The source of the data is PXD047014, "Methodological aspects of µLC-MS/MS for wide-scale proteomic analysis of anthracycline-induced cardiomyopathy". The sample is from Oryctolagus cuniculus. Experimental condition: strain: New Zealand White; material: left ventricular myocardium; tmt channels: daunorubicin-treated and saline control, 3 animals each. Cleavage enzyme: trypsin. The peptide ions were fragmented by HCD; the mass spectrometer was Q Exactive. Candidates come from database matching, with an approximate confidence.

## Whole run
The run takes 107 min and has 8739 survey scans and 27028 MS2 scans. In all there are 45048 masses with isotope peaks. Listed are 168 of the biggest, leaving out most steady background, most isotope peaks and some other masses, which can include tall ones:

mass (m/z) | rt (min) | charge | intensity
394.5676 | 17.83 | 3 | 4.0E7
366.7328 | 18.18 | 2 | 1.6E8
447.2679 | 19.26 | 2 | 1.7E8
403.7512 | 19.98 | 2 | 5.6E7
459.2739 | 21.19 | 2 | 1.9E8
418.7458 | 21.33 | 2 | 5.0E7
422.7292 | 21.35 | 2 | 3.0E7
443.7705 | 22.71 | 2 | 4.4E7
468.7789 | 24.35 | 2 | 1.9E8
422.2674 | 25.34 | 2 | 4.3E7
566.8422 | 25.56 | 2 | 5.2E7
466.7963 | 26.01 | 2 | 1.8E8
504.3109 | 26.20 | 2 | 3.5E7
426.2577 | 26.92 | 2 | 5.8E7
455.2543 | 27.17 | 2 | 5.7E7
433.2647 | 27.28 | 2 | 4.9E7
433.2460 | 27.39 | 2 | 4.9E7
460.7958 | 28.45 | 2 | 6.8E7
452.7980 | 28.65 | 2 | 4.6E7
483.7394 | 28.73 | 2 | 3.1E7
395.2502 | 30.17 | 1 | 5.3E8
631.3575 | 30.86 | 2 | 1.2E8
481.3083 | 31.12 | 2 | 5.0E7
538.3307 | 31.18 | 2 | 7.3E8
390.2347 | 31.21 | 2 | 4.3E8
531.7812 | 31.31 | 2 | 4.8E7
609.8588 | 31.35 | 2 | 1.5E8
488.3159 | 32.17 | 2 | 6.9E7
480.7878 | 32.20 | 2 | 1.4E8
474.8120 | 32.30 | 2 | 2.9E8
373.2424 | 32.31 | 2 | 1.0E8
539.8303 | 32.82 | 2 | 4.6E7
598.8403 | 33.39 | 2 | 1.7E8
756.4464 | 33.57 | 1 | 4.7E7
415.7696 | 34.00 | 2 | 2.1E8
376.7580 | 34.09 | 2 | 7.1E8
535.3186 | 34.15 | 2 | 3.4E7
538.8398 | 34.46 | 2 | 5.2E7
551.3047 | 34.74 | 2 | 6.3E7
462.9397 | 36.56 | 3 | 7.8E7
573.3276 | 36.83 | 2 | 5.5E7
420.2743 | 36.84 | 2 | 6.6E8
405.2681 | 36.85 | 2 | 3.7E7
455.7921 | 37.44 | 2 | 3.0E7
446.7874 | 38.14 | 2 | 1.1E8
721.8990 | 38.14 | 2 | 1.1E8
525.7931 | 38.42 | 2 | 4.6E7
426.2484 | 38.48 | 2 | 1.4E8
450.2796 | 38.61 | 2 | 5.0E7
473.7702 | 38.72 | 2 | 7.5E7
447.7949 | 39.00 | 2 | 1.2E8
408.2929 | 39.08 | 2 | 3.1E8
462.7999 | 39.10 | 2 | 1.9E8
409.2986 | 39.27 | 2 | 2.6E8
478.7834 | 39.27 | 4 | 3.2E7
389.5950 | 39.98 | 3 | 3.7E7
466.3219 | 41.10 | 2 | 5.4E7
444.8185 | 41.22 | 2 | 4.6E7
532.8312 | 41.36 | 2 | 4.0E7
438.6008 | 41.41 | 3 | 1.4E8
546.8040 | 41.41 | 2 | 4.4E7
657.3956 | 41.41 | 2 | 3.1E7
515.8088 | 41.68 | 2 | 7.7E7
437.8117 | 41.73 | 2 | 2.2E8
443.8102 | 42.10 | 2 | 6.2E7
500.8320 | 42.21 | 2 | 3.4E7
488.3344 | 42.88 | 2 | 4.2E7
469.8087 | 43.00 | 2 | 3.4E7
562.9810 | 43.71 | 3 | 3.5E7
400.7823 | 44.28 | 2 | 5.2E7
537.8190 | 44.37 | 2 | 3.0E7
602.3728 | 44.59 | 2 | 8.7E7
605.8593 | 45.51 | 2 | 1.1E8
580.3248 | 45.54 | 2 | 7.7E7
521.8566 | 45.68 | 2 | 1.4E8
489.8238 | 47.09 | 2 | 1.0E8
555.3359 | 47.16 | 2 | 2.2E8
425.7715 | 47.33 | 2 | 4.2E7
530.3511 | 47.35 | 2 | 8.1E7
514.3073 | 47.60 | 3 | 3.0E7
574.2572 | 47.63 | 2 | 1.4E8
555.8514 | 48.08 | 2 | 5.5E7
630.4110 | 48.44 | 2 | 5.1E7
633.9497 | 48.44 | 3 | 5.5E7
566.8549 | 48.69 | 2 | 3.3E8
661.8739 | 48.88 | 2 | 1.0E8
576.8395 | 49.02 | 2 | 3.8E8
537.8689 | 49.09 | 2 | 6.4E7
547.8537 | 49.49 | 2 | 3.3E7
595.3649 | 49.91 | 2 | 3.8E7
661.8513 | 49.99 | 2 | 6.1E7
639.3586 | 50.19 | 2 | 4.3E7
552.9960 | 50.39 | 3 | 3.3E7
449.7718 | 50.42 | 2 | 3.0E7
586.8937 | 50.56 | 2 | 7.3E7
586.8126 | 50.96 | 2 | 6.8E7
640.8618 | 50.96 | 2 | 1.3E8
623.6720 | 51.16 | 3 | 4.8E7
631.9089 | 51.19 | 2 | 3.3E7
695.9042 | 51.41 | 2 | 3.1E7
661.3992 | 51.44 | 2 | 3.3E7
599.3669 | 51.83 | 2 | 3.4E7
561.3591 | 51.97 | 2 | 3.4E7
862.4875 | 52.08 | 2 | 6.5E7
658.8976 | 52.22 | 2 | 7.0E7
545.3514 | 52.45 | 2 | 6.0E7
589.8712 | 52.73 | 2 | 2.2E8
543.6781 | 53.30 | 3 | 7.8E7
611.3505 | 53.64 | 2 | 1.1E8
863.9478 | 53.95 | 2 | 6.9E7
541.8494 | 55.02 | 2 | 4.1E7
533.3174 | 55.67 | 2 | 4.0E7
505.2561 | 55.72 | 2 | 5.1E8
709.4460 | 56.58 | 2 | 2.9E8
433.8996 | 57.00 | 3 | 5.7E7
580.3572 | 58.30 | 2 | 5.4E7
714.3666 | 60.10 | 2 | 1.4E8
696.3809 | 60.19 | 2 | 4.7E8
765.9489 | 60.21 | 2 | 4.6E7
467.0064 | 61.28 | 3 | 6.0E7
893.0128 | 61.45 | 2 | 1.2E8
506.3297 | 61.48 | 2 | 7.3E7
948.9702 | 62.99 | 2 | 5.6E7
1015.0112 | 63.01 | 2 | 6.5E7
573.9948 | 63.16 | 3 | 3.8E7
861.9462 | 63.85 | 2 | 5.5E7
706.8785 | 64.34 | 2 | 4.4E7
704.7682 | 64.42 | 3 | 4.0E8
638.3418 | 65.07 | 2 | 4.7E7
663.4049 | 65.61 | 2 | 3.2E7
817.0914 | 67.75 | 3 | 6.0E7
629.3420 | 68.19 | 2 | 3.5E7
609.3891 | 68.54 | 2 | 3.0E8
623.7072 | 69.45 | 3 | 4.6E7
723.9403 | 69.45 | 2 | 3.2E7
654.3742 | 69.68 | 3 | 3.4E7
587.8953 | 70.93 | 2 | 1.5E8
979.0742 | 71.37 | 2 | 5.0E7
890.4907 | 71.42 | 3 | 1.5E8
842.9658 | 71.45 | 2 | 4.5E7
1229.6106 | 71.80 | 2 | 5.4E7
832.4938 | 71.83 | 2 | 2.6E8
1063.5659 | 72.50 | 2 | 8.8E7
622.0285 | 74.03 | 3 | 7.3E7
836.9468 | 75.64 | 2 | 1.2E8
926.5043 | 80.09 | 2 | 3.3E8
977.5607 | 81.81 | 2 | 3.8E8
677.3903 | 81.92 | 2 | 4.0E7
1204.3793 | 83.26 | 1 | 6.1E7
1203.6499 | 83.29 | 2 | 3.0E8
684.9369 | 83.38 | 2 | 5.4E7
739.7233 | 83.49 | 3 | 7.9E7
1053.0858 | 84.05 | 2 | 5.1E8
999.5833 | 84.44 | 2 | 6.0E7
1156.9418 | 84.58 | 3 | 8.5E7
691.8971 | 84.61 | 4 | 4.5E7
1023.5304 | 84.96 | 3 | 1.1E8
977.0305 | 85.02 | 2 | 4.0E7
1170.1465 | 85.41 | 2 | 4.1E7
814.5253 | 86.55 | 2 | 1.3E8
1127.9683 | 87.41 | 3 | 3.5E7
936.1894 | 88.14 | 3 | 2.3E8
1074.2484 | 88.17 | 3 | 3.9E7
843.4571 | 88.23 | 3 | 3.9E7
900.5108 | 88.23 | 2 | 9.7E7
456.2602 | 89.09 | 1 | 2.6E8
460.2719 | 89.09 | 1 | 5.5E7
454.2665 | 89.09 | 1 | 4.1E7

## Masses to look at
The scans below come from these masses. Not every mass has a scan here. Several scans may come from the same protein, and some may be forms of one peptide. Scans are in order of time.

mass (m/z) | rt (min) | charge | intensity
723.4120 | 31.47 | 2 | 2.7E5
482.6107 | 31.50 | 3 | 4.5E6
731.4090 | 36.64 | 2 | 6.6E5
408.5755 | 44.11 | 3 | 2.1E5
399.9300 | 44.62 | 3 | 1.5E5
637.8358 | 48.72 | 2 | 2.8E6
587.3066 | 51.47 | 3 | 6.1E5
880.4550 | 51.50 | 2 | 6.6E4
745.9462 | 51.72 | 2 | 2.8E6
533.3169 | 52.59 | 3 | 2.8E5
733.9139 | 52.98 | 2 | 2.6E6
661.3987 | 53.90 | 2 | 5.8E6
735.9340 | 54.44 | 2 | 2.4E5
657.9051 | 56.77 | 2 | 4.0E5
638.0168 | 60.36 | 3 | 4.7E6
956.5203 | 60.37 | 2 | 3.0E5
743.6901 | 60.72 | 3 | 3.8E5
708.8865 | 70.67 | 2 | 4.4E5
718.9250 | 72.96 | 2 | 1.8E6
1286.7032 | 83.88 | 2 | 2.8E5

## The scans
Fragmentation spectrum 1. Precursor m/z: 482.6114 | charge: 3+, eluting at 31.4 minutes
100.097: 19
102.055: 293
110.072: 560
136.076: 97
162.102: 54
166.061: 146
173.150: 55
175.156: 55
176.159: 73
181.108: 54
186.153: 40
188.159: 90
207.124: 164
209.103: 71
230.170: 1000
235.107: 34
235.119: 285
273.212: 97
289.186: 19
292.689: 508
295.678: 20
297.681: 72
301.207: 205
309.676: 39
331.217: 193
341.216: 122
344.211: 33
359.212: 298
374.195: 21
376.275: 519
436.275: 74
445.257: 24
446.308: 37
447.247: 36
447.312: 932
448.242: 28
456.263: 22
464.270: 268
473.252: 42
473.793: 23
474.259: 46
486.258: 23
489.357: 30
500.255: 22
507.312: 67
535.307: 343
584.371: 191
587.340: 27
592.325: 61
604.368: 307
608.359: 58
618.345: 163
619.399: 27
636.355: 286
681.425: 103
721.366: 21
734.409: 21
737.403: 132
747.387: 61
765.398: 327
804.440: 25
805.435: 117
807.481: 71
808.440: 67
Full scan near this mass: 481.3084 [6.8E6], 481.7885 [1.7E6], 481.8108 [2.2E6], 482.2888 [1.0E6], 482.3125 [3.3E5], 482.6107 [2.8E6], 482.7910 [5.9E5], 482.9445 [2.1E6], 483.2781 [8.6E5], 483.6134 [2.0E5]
Match: [+229.1629]-AYATEPHAK[+229.1629]
How sure: 99%
Peak labels:
mz,ion
102.055,imm E
110.072,imm H
136.076,imm Y
181.108,internal-HA-CO
207.124,internal-PH-CO
209.103,internal-HA
230.170,cleaved tag
235.107,internal-YA
235.119,internal-PH
273.212,a1
292.689,y3(2+)
301.207,b1
341.216,y4(2+)
376.275,y1
436.275,a2
447.312,y2
456.263,y6(2+)
464.270,b2
500.255,b7(2+)
507.312,a3
535.307,b3
584.371,y3
608.359,a4
618.345,b4-H2O
636.355,b4
681.425,y4
737.403,a5
747.387,b5-H2O
765.398,b5

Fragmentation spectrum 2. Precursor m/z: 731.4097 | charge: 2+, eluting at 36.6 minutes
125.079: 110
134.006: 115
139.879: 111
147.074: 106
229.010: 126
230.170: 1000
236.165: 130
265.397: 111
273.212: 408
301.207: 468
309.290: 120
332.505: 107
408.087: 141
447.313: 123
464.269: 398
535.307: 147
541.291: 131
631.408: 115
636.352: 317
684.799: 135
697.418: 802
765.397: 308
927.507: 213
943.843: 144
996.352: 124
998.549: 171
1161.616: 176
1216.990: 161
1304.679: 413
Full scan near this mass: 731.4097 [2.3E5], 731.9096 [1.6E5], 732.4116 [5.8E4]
Match: [+229.1629]-AYATEP[+15.9949]HAK[+229.1629]
How sure: 45%
Not ruled out: [+229.1629]-AYATEPH[+15.9949]AK[+229.1629] - 25%
The doubt is over which residue is modified.
Peak labels, assuming the first:
mz,ion
230.170,cleaved tag
273.212,a1
301.207,b1
447.313,y2
464.269,b2
535.307,b3
636.352,b4
697.418,y4
765.397,b5
927.507,y6
998.549,y7
1161.616,y8

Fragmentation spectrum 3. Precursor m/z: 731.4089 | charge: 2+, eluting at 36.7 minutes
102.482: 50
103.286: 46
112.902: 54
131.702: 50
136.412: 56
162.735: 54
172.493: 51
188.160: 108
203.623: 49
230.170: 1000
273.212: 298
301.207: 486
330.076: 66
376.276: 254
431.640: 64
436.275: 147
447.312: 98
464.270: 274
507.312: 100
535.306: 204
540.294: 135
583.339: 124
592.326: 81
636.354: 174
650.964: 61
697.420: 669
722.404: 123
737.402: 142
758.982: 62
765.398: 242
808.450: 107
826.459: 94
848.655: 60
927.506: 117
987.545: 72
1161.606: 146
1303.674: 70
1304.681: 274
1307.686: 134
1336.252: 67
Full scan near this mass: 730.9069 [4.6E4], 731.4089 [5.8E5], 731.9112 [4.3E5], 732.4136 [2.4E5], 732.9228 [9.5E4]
Match: [+229.1629]-AYATEP[+15.9949]HAK[+229.1629]
How sure: 45%
Not ruled out: [+229.1629]-AYATEPH[+15.9949]AK[+229.1629] - 30%
The doubt is over which residue is modified.
Peak labels, assuming the first:
mz,ion
230.170,cleaved tag
273.212,a1
301.207,b1
376.276,y1
436.275,a2
447.312,y2
464.270,b2
507.312,a3
535.306,b3
636.354,b4
697.420,y4
722.404,precursor-H2O(2+)
737.402,a5
765.398,b5
808.450,y5-H2O
826.459,y5
927.506,y6
1161.606,y8

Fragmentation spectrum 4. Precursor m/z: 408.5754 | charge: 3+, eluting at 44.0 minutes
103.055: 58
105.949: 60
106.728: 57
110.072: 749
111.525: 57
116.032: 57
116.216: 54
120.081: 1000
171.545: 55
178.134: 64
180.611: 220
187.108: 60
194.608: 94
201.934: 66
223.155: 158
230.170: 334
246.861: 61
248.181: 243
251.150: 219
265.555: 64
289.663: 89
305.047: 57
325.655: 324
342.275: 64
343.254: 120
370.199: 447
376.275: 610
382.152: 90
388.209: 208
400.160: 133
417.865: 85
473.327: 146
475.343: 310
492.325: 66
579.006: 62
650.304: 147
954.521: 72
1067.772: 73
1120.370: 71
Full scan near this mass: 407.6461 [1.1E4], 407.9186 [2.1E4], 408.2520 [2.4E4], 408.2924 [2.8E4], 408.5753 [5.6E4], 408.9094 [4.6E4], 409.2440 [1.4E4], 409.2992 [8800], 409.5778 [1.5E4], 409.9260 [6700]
Match: HIHFDVVK[+229.1629]
How sure: 98%
Peak labels:
mz,ion
110.072,imm H
120.081,imm F
194.608,b3(2+)
223.155,a2
230.170,cleaved tag
251.150,b2
325.655,b5(2+)
370.199,b3-H2O
376.275,y1
388.209,b3
400.160,internal-HFD
475.343,y2
650.304,b5

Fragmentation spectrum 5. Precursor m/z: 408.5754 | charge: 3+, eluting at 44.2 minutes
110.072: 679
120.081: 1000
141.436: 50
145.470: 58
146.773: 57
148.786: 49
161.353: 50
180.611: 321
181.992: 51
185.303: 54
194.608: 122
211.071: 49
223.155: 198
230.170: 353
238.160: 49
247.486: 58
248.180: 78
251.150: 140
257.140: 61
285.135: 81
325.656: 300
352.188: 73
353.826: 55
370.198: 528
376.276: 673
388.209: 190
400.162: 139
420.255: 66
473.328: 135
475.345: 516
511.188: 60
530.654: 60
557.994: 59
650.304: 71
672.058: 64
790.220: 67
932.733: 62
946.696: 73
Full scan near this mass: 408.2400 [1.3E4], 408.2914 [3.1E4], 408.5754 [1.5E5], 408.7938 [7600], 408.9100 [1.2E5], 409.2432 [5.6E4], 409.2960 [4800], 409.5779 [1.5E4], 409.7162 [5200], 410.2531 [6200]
Same precursor as scan 4 and at about the same time. The peaks in common include scan 4's b2, b3, b3(2+), b5, b5(2+), y1 and y2.
Match: HIHFDVVK[+229.1629]
How sure: 98%
Peak labels:
mz,ion
110.072,imm H
120.081,imm F
194.608,b3(2+)
223.155,a2
230.170,cleaved tag
251.150,b2
257.140,internal-HF-CO
285.135,internal-HF
325.656,b5(2+)
370.198,b3-H2O
376.276,y1
388.209,b3
400.162,internal-HFD
475.345,y2
650.304,b5

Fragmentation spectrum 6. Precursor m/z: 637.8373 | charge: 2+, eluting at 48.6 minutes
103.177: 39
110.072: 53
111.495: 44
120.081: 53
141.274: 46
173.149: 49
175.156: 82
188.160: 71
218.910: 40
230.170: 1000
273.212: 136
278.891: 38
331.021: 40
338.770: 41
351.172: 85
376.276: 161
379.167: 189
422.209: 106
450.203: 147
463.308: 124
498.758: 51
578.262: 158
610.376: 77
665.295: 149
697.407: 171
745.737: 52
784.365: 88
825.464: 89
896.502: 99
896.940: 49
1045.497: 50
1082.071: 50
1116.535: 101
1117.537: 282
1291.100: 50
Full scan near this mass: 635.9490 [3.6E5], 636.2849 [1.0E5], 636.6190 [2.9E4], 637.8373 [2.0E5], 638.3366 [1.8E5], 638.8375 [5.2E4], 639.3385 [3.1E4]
Match: [+229.1629]-C[+45.9877]AQSFSK[+229.1629]
How sure: 99%
Peak labels:
mz,ion
120.081,imm F
230.170,cleaved tag
351.172,a1
376.276,y1
379.167,b1
422.209,a2
450.203,b2
463.308,y2
578.262,b3
610.376,y3
665.295,b4
697.407,y4
825.464,y5
896.502,y6

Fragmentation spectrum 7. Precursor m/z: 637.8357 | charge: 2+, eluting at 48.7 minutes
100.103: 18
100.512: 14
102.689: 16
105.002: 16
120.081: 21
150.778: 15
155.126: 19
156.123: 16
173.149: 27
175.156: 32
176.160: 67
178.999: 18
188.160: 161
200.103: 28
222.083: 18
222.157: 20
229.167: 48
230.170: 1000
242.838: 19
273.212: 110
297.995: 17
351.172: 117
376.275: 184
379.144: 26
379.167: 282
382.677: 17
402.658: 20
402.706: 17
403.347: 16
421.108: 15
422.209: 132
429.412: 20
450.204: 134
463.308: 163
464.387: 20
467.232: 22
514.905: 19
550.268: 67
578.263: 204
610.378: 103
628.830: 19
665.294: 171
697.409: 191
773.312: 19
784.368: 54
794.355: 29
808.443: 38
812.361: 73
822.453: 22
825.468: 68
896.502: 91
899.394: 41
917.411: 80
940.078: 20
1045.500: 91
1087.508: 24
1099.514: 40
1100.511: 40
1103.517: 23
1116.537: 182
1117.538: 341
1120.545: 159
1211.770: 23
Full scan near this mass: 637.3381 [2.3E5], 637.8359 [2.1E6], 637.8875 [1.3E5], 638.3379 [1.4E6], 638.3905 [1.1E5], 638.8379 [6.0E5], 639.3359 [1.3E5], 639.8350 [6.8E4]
The same precursor as scan 6 and at about the same time. Shared peaks include that scan's b3, b4, y1, y2, y3, y4, y5 and y6.
Match: [+229.1629]-C[+45.9877]AQSFSK[+229.1629]
How sure: 99%
Peak labels:
mz,ion
120.081,imm F
200.103,internal-AQ
230.170,cleaved tag
351.172,a1
376.275,y1
379.167,b1
422.209,a2
450.204,b2
463.308,y2
550.268,a3
578.263,b3
610.378,y3
628.830,precursor-H2O(2+)
665.294,b4
697.409,y4
784.368,a5
794.355,b5-H2O
808.443,y5-NH3
812.361,b5
825.468,y5
896.502,y6
899.394,b6

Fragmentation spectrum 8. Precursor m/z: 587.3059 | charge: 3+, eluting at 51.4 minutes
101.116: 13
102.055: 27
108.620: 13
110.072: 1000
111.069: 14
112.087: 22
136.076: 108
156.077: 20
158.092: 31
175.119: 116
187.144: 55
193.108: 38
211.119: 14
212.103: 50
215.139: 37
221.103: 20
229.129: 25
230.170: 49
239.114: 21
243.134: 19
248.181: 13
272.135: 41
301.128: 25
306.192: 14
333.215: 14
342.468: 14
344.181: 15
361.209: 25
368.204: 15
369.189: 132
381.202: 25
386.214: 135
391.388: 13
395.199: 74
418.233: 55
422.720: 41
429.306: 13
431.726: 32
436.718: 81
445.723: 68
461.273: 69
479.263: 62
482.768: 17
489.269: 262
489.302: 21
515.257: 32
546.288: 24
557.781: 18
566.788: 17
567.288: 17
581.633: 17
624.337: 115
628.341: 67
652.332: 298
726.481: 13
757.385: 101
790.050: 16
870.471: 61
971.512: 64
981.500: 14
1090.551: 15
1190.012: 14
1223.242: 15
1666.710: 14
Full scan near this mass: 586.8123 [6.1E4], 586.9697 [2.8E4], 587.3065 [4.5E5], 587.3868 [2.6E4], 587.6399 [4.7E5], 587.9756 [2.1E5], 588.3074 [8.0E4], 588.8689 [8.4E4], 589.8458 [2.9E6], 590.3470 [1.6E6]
Match: [+229.1629]-MGAYHTIELEPNR
How sure: 99%
Peak labels:
mz,ion
102.055,imm E
110.072,imm H
112.087,imm R-NH3
136.076,imm Y
158.092,y1-NH3
175.119,y1
187.144,internal-TI-CO
211.119,internal-HT-CO
212.103,internal-PN
215.139,internal-TI
221.103,internal-HT-H2O
230.170,cleaved tag
239.114,internal-HT
243.134,internal-IE
272.135,y2-NH3
301.128,internal-YH
333.215,a1
344.181,internal-TIE
361.209,b1
368.204,y3-H2O
369.189,y3-NH3
386.214,y3
395.199,b5(2+)
418.233,b2
436.718,b6-H2O(2+)
445.723,b6(2+)
461.273,a3
489.269,b3
515.257,y4
557.781,b8-H2O(2+)
566.788,b8(2+)
567.288,b8(2+) iso1
581.633,precursor-NH3(3+)
624.337,a4
628.341,y5
652.332,b4
757.385,y6
870.471,y7
971.512,y8

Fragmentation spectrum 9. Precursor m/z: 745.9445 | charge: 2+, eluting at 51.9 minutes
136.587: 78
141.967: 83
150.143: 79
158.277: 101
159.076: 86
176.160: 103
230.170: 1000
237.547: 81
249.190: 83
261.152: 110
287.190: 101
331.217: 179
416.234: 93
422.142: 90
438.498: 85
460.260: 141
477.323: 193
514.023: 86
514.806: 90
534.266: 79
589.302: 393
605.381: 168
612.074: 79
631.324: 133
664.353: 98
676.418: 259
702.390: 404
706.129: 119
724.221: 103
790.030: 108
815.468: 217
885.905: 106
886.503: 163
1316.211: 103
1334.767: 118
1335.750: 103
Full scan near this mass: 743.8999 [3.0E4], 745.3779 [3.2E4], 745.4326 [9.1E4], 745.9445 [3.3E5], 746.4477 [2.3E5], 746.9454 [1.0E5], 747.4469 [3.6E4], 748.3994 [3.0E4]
Match: [+229.1629]-TEELIAQTK[+229.1629]
How sure: 99%
Peak labels:
mz,ion
230.170,cleaved tag
331.217,b1
460.260,b2
477.323,y2
589.302,b3
605.381,y3
676.418,y4
702.390,b4
815.468,b5
886.503,b6

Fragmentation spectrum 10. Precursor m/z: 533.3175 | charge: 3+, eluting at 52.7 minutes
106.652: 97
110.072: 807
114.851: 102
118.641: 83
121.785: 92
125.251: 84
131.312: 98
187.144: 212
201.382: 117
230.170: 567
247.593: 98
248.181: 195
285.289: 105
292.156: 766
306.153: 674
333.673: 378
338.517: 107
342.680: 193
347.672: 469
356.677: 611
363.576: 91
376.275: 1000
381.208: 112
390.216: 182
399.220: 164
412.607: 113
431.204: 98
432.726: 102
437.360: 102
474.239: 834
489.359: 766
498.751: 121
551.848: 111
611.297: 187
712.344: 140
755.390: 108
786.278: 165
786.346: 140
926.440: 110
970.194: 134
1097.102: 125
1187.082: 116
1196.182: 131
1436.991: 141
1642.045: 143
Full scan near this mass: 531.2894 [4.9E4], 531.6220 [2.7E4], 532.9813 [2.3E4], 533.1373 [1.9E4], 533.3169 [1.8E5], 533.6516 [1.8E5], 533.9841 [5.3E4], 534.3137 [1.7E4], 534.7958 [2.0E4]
Match: [+229.1629]-EDHTLGNIIK[+229.1629]
How sure: 99%
Peak labels:
mz,ion
110.072,imm H
230.170,cleaved tag
306.153,b3(2+)
347.672,b4-H2O(2+)
356.677,b4(2+)
376.275,y1
432.726,b6-H2O(2+)
474.239,b2
489.359,y2
498.751,b7(2+)
611.297,b3
712.344,b4

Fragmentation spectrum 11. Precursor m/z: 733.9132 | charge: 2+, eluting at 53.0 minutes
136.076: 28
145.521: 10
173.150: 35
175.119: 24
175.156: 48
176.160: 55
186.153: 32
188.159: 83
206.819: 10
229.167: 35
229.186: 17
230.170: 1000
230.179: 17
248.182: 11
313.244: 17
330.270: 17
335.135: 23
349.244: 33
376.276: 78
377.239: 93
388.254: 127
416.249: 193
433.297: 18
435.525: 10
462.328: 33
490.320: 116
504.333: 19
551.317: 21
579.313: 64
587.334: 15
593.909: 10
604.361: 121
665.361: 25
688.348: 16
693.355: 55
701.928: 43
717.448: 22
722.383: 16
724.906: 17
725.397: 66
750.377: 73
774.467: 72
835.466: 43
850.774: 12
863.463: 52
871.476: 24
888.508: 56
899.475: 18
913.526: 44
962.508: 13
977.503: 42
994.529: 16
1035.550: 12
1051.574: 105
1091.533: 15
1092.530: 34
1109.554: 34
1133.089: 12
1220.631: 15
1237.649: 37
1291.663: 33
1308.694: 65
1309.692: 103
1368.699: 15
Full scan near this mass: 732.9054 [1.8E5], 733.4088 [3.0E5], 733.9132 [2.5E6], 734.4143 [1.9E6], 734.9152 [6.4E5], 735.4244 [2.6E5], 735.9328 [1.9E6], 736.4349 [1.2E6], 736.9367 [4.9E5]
Match: [+229.1629]-WYNGINNK[+229.1629]
How sure: 99%
Peak labels:
mz,ion
136.076,imm Y
230.170,cleaved tag
335.135,internal-YNG
376.276,y1
388.254,a1
416.249,b1
490.320,y2
551.317,a2
579.313,b2
587.334,y3-NH3
604.361,y3
665.361,a3
693.355,b3
717.448,y4
722.383,a4
724.906,precursor-H2O(2+)
725.397,precursor-NH3(2+)
750.377,b4
774.467,y5
835.466,a5
863.463,b5
871.476,y6-NH3
888.508,y6
977.503,b6
1051.574,y7

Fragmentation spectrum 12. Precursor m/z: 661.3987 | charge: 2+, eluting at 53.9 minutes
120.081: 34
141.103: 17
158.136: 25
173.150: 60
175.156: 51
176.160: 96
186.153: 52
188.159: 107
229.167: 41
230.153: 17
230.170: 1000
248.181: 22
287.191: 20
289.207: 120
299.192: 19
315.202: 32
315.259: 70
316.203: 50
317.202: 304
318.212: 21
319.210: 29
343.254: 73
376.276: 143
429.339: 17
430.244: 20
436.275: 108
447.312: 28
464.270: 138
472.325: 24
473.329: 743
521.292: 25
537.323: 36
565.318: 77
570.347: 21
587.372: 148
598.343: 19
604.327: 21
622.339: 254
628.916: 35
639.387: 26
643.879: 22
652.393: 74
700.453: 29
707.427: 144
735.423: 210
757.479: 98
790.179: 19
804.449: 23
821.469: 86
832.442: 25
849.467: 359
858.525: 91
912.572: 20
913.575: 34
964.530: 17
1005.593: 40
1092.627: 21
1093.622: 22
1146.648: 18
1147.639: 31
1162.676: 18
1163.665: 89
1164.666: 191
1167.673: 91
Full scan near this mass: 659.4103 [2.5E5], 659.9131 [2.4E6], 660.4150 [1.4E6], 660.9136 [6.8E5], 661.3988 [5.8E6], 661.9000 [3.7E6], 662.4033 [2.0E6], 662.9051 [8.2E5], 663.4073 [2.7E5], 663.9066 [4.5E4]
Match: [+229.1629]-SFTGLNPK[+229.1629]
How sure: 99%
Peak labels:
mz,ion
120.081,imm F
230.170,cleaved tag
289.207,a1
317.202,b1
376.276,y1
436.275,a2
464.270,b2
473.329,y2
537.323,a3
565.318,b3
570.347,y3-NH3
587.372,y3
604.327,b4-H2O
622.339,b4
652.393,precursor-H2O(2+)
700.453,y4
707.427,a5
735.423,b5
757.479,y5
821.469,a6
832.442,b6-NH3
849.467,b6
858.525,y6
1005.593,y7

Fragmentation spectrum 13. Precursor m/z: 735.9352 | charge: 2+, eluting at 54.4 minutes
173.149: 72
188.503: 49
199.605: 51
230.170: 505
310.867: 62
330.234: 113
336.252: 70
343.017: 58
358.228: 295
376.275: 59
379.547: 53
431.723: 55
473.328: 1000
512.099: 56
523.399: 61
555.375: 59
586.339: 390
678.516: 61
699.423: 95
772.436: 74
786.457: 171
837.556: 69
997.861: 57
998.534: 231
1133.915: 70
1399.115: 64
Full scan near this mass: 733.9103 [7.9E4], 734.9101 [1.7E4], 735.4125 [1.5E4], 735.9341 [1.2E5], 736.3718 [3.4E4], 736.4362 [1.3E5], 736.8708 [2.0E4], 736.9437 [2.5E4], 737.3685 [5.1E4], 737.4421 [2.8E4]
Match: [+229.1629]-QLDISPDPK[+229.1629]
How sure: 99%
Peak labels:
mz,ion
230.170,cleaved tag
330.234,a1
358.228,b1
376.275,y1
473.328,y2
586.339,b3
699.423,b4
772.436,y5
786.457,b5
998.534,b7

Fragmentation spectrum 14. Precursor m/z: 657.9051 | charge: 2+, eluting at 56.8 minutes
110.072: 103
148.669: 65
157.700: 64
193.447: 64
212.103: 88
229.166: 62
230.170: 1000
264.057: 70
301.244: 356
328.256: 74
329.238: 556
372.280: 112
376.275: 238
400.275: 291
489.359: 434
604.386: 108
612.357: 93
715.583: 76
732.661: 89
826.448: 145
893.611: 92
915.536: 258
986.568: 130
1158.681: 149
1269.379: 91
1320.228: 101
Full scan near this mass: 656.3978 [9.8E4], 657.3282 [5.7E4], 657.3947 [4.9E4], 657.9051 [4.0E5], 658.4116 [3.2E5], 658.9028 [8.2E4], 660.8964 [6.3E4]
Match: [+229.1629]-VAPDVDLK[+229.1629]
How sure: 99%
Peak labels:
mz,ion
230.170,cleaved tag
301.244,a1
329.238,b1
372.280,a2
376.275,y1
400.275,b2
489.359,y2
604.386,y3
612.357,b4
826.448,b6
915.536,y6
986.568,y7

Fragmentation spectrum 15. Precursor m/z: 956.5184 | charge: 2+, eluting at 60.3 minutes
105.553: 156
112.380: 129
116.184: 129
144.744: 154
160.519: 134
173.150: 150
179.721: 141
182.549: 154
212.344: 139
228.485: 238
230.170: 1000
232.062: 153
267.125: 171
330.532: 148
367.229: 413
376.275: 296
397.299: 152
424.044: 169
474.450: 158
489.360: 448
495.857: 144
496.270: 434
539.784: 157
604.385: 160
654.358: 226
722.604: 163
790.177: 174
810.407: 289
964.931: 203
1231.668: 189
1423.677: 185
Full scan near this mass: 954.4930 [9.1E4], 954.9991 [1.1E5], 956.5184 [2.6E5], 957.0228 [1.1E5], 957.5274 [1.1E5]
Match: [+229.1629]-HEWQVNGLDDIK[+229.1629]
How sure: 99%
Peak labels:
mz,ion
230.170,cleaved tag
367.229,b1
376.275,y1
489.360,y2
496.270,b2
604.385,y3
654.358,a3
810.407,b4
1423.677,b10

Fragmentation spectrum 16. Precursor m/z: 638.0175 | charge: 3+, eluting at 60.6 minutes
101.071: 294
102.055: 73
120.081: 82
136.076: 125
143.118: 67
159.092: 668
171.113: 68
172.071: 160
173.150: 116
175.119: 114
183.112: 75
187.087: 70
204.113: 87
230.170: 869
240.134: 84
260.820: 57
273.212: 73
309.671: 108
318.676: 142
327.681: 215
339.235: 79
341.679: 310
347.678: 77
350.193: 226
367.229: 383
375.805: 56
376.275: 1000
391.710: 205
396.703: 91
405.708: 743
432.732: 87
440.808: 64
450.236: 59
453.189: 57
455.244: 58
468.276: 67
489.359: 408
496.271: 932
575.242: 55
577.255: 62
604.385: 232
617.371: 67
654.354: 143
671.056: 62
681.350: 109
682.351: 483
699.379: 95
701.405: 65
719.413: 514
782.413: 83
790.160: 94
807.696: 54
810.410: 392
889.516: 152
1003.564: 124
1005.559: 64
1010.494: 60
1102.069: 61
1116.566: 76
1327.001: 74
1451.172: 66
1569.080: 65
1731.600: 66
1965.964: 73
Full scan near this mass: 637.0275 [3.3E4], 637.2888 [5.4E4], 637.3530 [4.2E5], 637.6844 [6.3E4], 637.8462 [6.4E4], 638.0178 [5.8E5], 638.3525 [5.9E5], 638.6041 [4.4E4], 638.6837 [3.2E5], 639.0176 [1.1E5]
The same neutral mass as scan 15, in a different charge state and at about the same time. Shared peaks include scan 15's b1, b2, b4, y1, y2 and y3.
Match: [+229.1629]-HEWQVNGLDDIK[+229.1629]
How sure: 99%
Peak labels:
mz,ion
101.071,imm Q
102.055,imm E
143.118,internal-GL-CO
159.092,imm W
171.113,internal-GL
172.071,internal-NG
230.170,cleaved tag
339.235,a1
341.679,b3(2+)
367.229,b1
376.275,y1
396.703,b4-H2O(2+)
405.708,b4(2+)
455.244,b5(2+)
468.276,a2
489.359,y2
496.271,b2
604.385,y3
654.354,a3
682.351,b3
701.405,y4-H2O
719.413,y4
782.413,a4
810.410,b4
889.516,y6
1003.564,y7

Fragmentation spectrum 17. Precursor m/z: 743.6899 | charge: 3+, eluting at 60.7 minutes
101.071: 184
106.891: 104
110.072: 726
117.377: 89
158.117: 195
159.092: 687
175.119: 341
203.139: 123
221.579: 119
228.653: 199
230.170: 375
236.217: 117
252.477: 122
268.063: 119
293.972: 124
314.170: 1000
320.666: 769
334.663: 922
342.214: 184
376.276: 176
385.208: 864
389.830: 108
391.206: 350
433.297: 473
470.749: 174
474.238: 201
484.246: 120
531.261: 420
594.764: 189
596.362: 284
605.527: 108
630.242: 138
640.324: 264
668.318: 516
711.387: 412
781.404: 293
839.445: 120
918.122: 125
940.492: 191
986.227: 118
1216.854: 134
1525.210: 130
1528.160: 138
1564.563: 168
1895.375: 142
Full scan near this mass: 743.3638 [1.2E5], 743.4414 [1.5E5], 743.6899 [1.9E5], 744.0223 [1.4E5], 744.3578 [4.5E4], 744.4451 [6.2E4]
Match: [+229.1629]-EDGHLWC[+45.9877]ATTQDYGK[+229.1629] via the M+1 peak
How sure: 99%
Peak labels:
mz,ion
101.071,imm Q
110.072,imm H
159.092,imm W
230.170,cleaved tag
334.663,b4(2+)
376.276,y1
391.206,b5(2+)
433.297,y2
470.749,y6(2+)
474.238,b2
484.246,b6(2+)
531.261,b3
596.362,y3
640.324,a4
668.318,b4
711.387,y4
781.404,b5
839.445,y5
940.492,y6

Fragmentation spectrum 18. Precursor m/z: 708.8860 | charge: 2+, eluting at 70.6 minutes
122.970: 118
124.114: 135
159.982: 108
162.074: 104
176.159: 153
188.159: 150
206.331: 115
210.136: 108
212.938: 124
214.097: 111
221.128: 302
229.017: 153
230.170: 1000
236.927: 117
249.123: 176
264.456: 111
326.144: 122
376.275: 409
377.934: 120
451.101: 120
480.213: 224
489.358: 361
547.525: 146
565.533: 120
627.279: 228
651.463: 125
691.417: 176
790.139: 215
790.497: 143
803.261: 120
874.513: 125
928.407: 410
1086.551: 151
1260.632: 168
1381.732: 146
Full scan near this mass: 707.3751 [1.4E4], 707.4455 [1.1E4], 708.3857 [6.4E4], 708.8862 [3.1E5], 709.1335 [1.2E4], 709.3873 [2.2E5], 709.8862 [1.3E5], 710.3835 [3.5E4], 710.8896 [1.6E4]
Match: [+229.1629]-TC[+45.9877]FVSDLK[+229.1629]
How sure: 99%
Peak labels:
mz,ion
230.170,cleaved tag
376.275,y1
480.213,b2
489.358,y2
627.279,b3
691.417,y4
928.407,b6
1086.551,y7

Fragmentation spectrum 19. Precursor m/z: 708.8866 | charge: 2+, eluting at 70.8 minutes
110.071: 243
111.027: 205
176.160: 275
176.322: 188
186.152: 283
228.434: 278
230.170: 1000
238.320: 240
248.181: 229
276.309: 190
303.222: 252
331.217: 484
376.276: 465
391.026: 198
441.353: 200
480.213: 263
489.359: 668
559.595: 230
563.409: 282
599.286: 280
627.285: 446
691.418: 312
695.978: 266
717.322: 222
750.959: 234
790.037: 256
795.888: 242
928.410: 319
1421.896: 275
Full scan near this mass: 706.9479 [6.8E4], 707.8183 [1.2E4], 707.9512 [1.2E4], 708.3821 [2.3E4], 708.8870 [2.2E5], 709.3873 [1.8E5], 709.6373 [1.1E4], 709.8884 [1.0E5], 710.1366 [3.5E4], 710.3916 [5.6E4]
The same precursor as scan 18 and at about the same time. Shared peaks include that scan's b2, b3, b6, y1, y2 and y4.
Match: [+229.1629]-TC[+45.9877]FVSDLK[+229.1629]
How sure: 99%
Peak labels:
mz,ion
230.170,cleaved tag
303.222,a1
331.217,b1
376.276,y1
480.213,b2
489.359,y2
599.286,a3
627.285,b3
691.418,y4
928.410,b6

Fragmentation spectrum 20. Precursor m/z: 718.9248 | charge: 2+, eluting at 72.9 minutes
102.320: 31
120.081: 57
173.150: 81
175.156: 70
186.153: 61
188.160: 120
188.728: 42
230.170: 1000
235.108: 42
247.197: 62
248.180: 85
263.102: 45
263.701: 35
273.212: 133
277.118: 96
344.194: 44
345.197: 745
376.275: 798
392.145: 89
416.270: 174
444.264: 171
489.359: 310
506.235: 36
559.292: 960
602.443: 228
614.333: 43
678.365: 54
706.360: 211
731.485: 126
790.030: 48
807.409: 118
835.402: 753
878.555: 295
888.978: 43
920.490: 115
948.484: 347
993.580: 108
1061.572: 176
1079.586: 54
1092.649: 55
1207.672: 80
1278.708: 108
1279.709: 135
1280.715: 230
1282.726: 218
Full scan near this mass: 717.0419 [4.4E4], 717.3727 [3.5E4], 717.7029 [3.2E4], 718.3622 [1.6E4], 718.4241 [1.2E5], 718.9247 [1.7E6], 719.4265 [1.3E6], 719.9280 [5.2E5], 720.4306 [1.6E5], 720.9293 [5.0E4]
Match: [+229.1629]-DVDFELIK[+229.1629]
How sure: 99%
Peak labels:
mz,ion
120.081,imm F
230.170,cleaved tag
235.108,internal-DF-CO
263.102,internal-DF
277.118,internal-FE
345.197,b1
376.275,y1
392.145,internal-DFE
416.270,a2
444.264,b2
489.359,y2
559.292,b3
602.443,y3
678.365,a4
706.360,b4
731.485,y4
807.409,a5
835.402,b5
878.555,y5
920.490,a6
948.484,b6
993.580,y6
1061.572,b7
1092.649,y7

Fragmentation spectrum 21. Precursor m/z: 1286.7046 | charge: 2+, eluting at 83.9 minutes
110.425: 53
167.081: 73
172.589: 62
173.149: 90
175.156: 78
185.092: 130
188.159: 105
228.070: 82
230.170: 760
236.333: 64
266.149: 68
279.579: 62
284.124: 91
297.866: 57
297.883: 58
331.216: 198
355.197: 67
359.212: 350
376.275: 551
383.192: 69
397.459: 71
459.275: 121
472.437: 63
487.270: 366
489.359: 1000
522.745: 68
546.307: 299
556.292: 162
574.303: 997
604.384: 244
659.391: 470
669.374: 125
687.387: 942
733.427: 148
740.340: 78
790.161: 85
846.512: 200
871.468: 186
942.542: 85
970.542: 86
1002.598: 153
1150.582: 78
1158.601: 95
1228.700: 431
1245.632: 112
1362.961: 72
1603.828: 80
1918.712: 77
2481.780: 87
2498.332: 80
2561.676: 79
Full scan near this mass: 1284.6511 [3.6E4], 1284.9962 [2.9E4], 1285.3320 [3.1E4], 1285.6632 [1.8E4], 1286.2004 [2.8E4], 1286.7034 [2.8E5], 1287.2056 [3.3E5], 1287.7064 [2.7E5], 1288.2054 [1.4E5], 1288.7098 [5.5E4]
Match: [+229.1629]-EQSLPSVMGSVPEGVLEDIK[+229.1629]
How sure: 99%
Peak labels:
mz,ion
167.081,internal-PS-H2O
185.092,internal-PS
230.170,cleaved tag
284.124,internal-PEG
331.216,a1
359.212,b1
376.275,y1
383.192,internal-VPEG
459.275,a2
487.270,b2
489.359,y2
546.307,a3
556.292,b3-H2O
574.303,b3
604.384,y3
659.391,a4
669.374,b4-H2O
687.387,b4
733.427,y4
846.512,y5
871.468,b6
942.542,a7
970.542,b7
1002.598,y7
1158.601,b9
1228.700,y9
1245.632,b10

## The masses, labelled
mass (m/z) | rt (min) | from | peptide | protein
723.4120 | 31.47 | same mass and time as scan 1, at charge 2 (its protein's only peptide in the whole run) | [+229.1629]-AYATEPHAK[+229.1629] | TNNI3 (rests on one peptide)
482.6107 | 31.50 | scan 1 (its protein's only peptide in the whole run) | [+229.1629]-AYATEPHAK[+229.1629] | TNNI3 (rests on one peptide)
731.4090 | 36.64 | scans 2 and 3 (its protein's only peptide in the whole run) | [+229.1629]-AYATEP[+15.9949]HAK[+229.1629] (only a guess) | TNNI3, if the peptide is right (rests on one peptide)
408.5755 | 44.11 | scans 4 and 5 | HIHFDVVK[+229.1629] | PELO
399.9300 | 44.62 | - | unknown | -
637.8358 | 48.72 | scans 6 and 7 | [+229.1629]-C[+45.9877]AQSFSK[+229.1629] | GOT1
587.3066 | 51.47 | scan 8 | [+229.1629]-MGAYHTIELEPNR | PELO
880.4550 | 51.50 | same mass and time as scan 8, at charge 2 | [+229.1629]-MGAYHTIELEPNR | PELO
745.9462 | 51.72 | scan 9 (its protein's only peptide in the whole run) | [+229.1629]-TEELIAQTK[+229.1629] | NLN (rests on one peptide)
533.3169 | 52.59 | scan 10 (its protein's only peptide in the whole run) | [+229.1629]-EDHTLGNIIK[+229.1629] | POLR2J (rests on one peptide)
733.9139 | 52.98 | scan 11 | [+229.1629]-WYNGINNK[+229.1629] | GOT1
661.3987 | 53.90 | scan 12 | [+229.1629]-SFTGLNPK[+229.1629] | GOT1
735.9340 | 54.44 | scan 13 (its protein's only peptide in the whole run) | [+229.1629]-QLDISPDPK[+229.1629] | Collagen type VI alpha 3 chain (G1ST52) (rests on one peptide)
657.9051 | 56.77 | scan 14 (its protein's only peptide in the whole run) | [+229.1629]-VAPDVDLK[+229.1629] | ACY1 (rests on one peptide)
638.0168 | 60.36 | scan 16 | [+229.1629]-HEWQVNGLDDIK[+229.1629] | CFL2
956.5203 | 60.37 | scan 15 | [+229.1629]-HEWQVNGLDDIK[+229.1629] | CFL2
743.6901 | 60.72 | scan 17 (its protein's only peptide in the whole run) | [+229.1629]-EDGHLWC[+45.9877]ATTQDYGK[+229.1629] via the M+1 peak | MRC2 (rests on one peptide)
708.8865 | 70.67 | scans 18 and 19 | [+229.1629]-TC[+45.9877]FVSDLK[+229.1629] | ACTR10
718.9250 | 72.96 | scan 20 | [+229.1629]-DVDFELIK[+229.1629] | CCT5
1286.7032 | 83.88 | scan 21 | [+229.1629]-EQSLPSVMGSVPEGVLEDIK[+229.1629] | ACTR10

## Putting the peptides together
- Scans 4, 5 and 8: 2 peptides of Protein pelota homolog (PELO, G1TVY8). These scans cover residues 96-108 and 196-203 of its 385 residues.
- Scans 6, 7, 11 and 12: 3 peptides of Aspartate aminotransferase (GOT1, G1T332). These scans cover residues 123-130, 253-259 and 362-369 of its 413 residues.
- Scans 18, 19 and 21: 2 peptides of Actin-related protein 10 (ACTR10, G1SJJ2). These scans cover residues 331-350 and 353-360 of its 556 residues.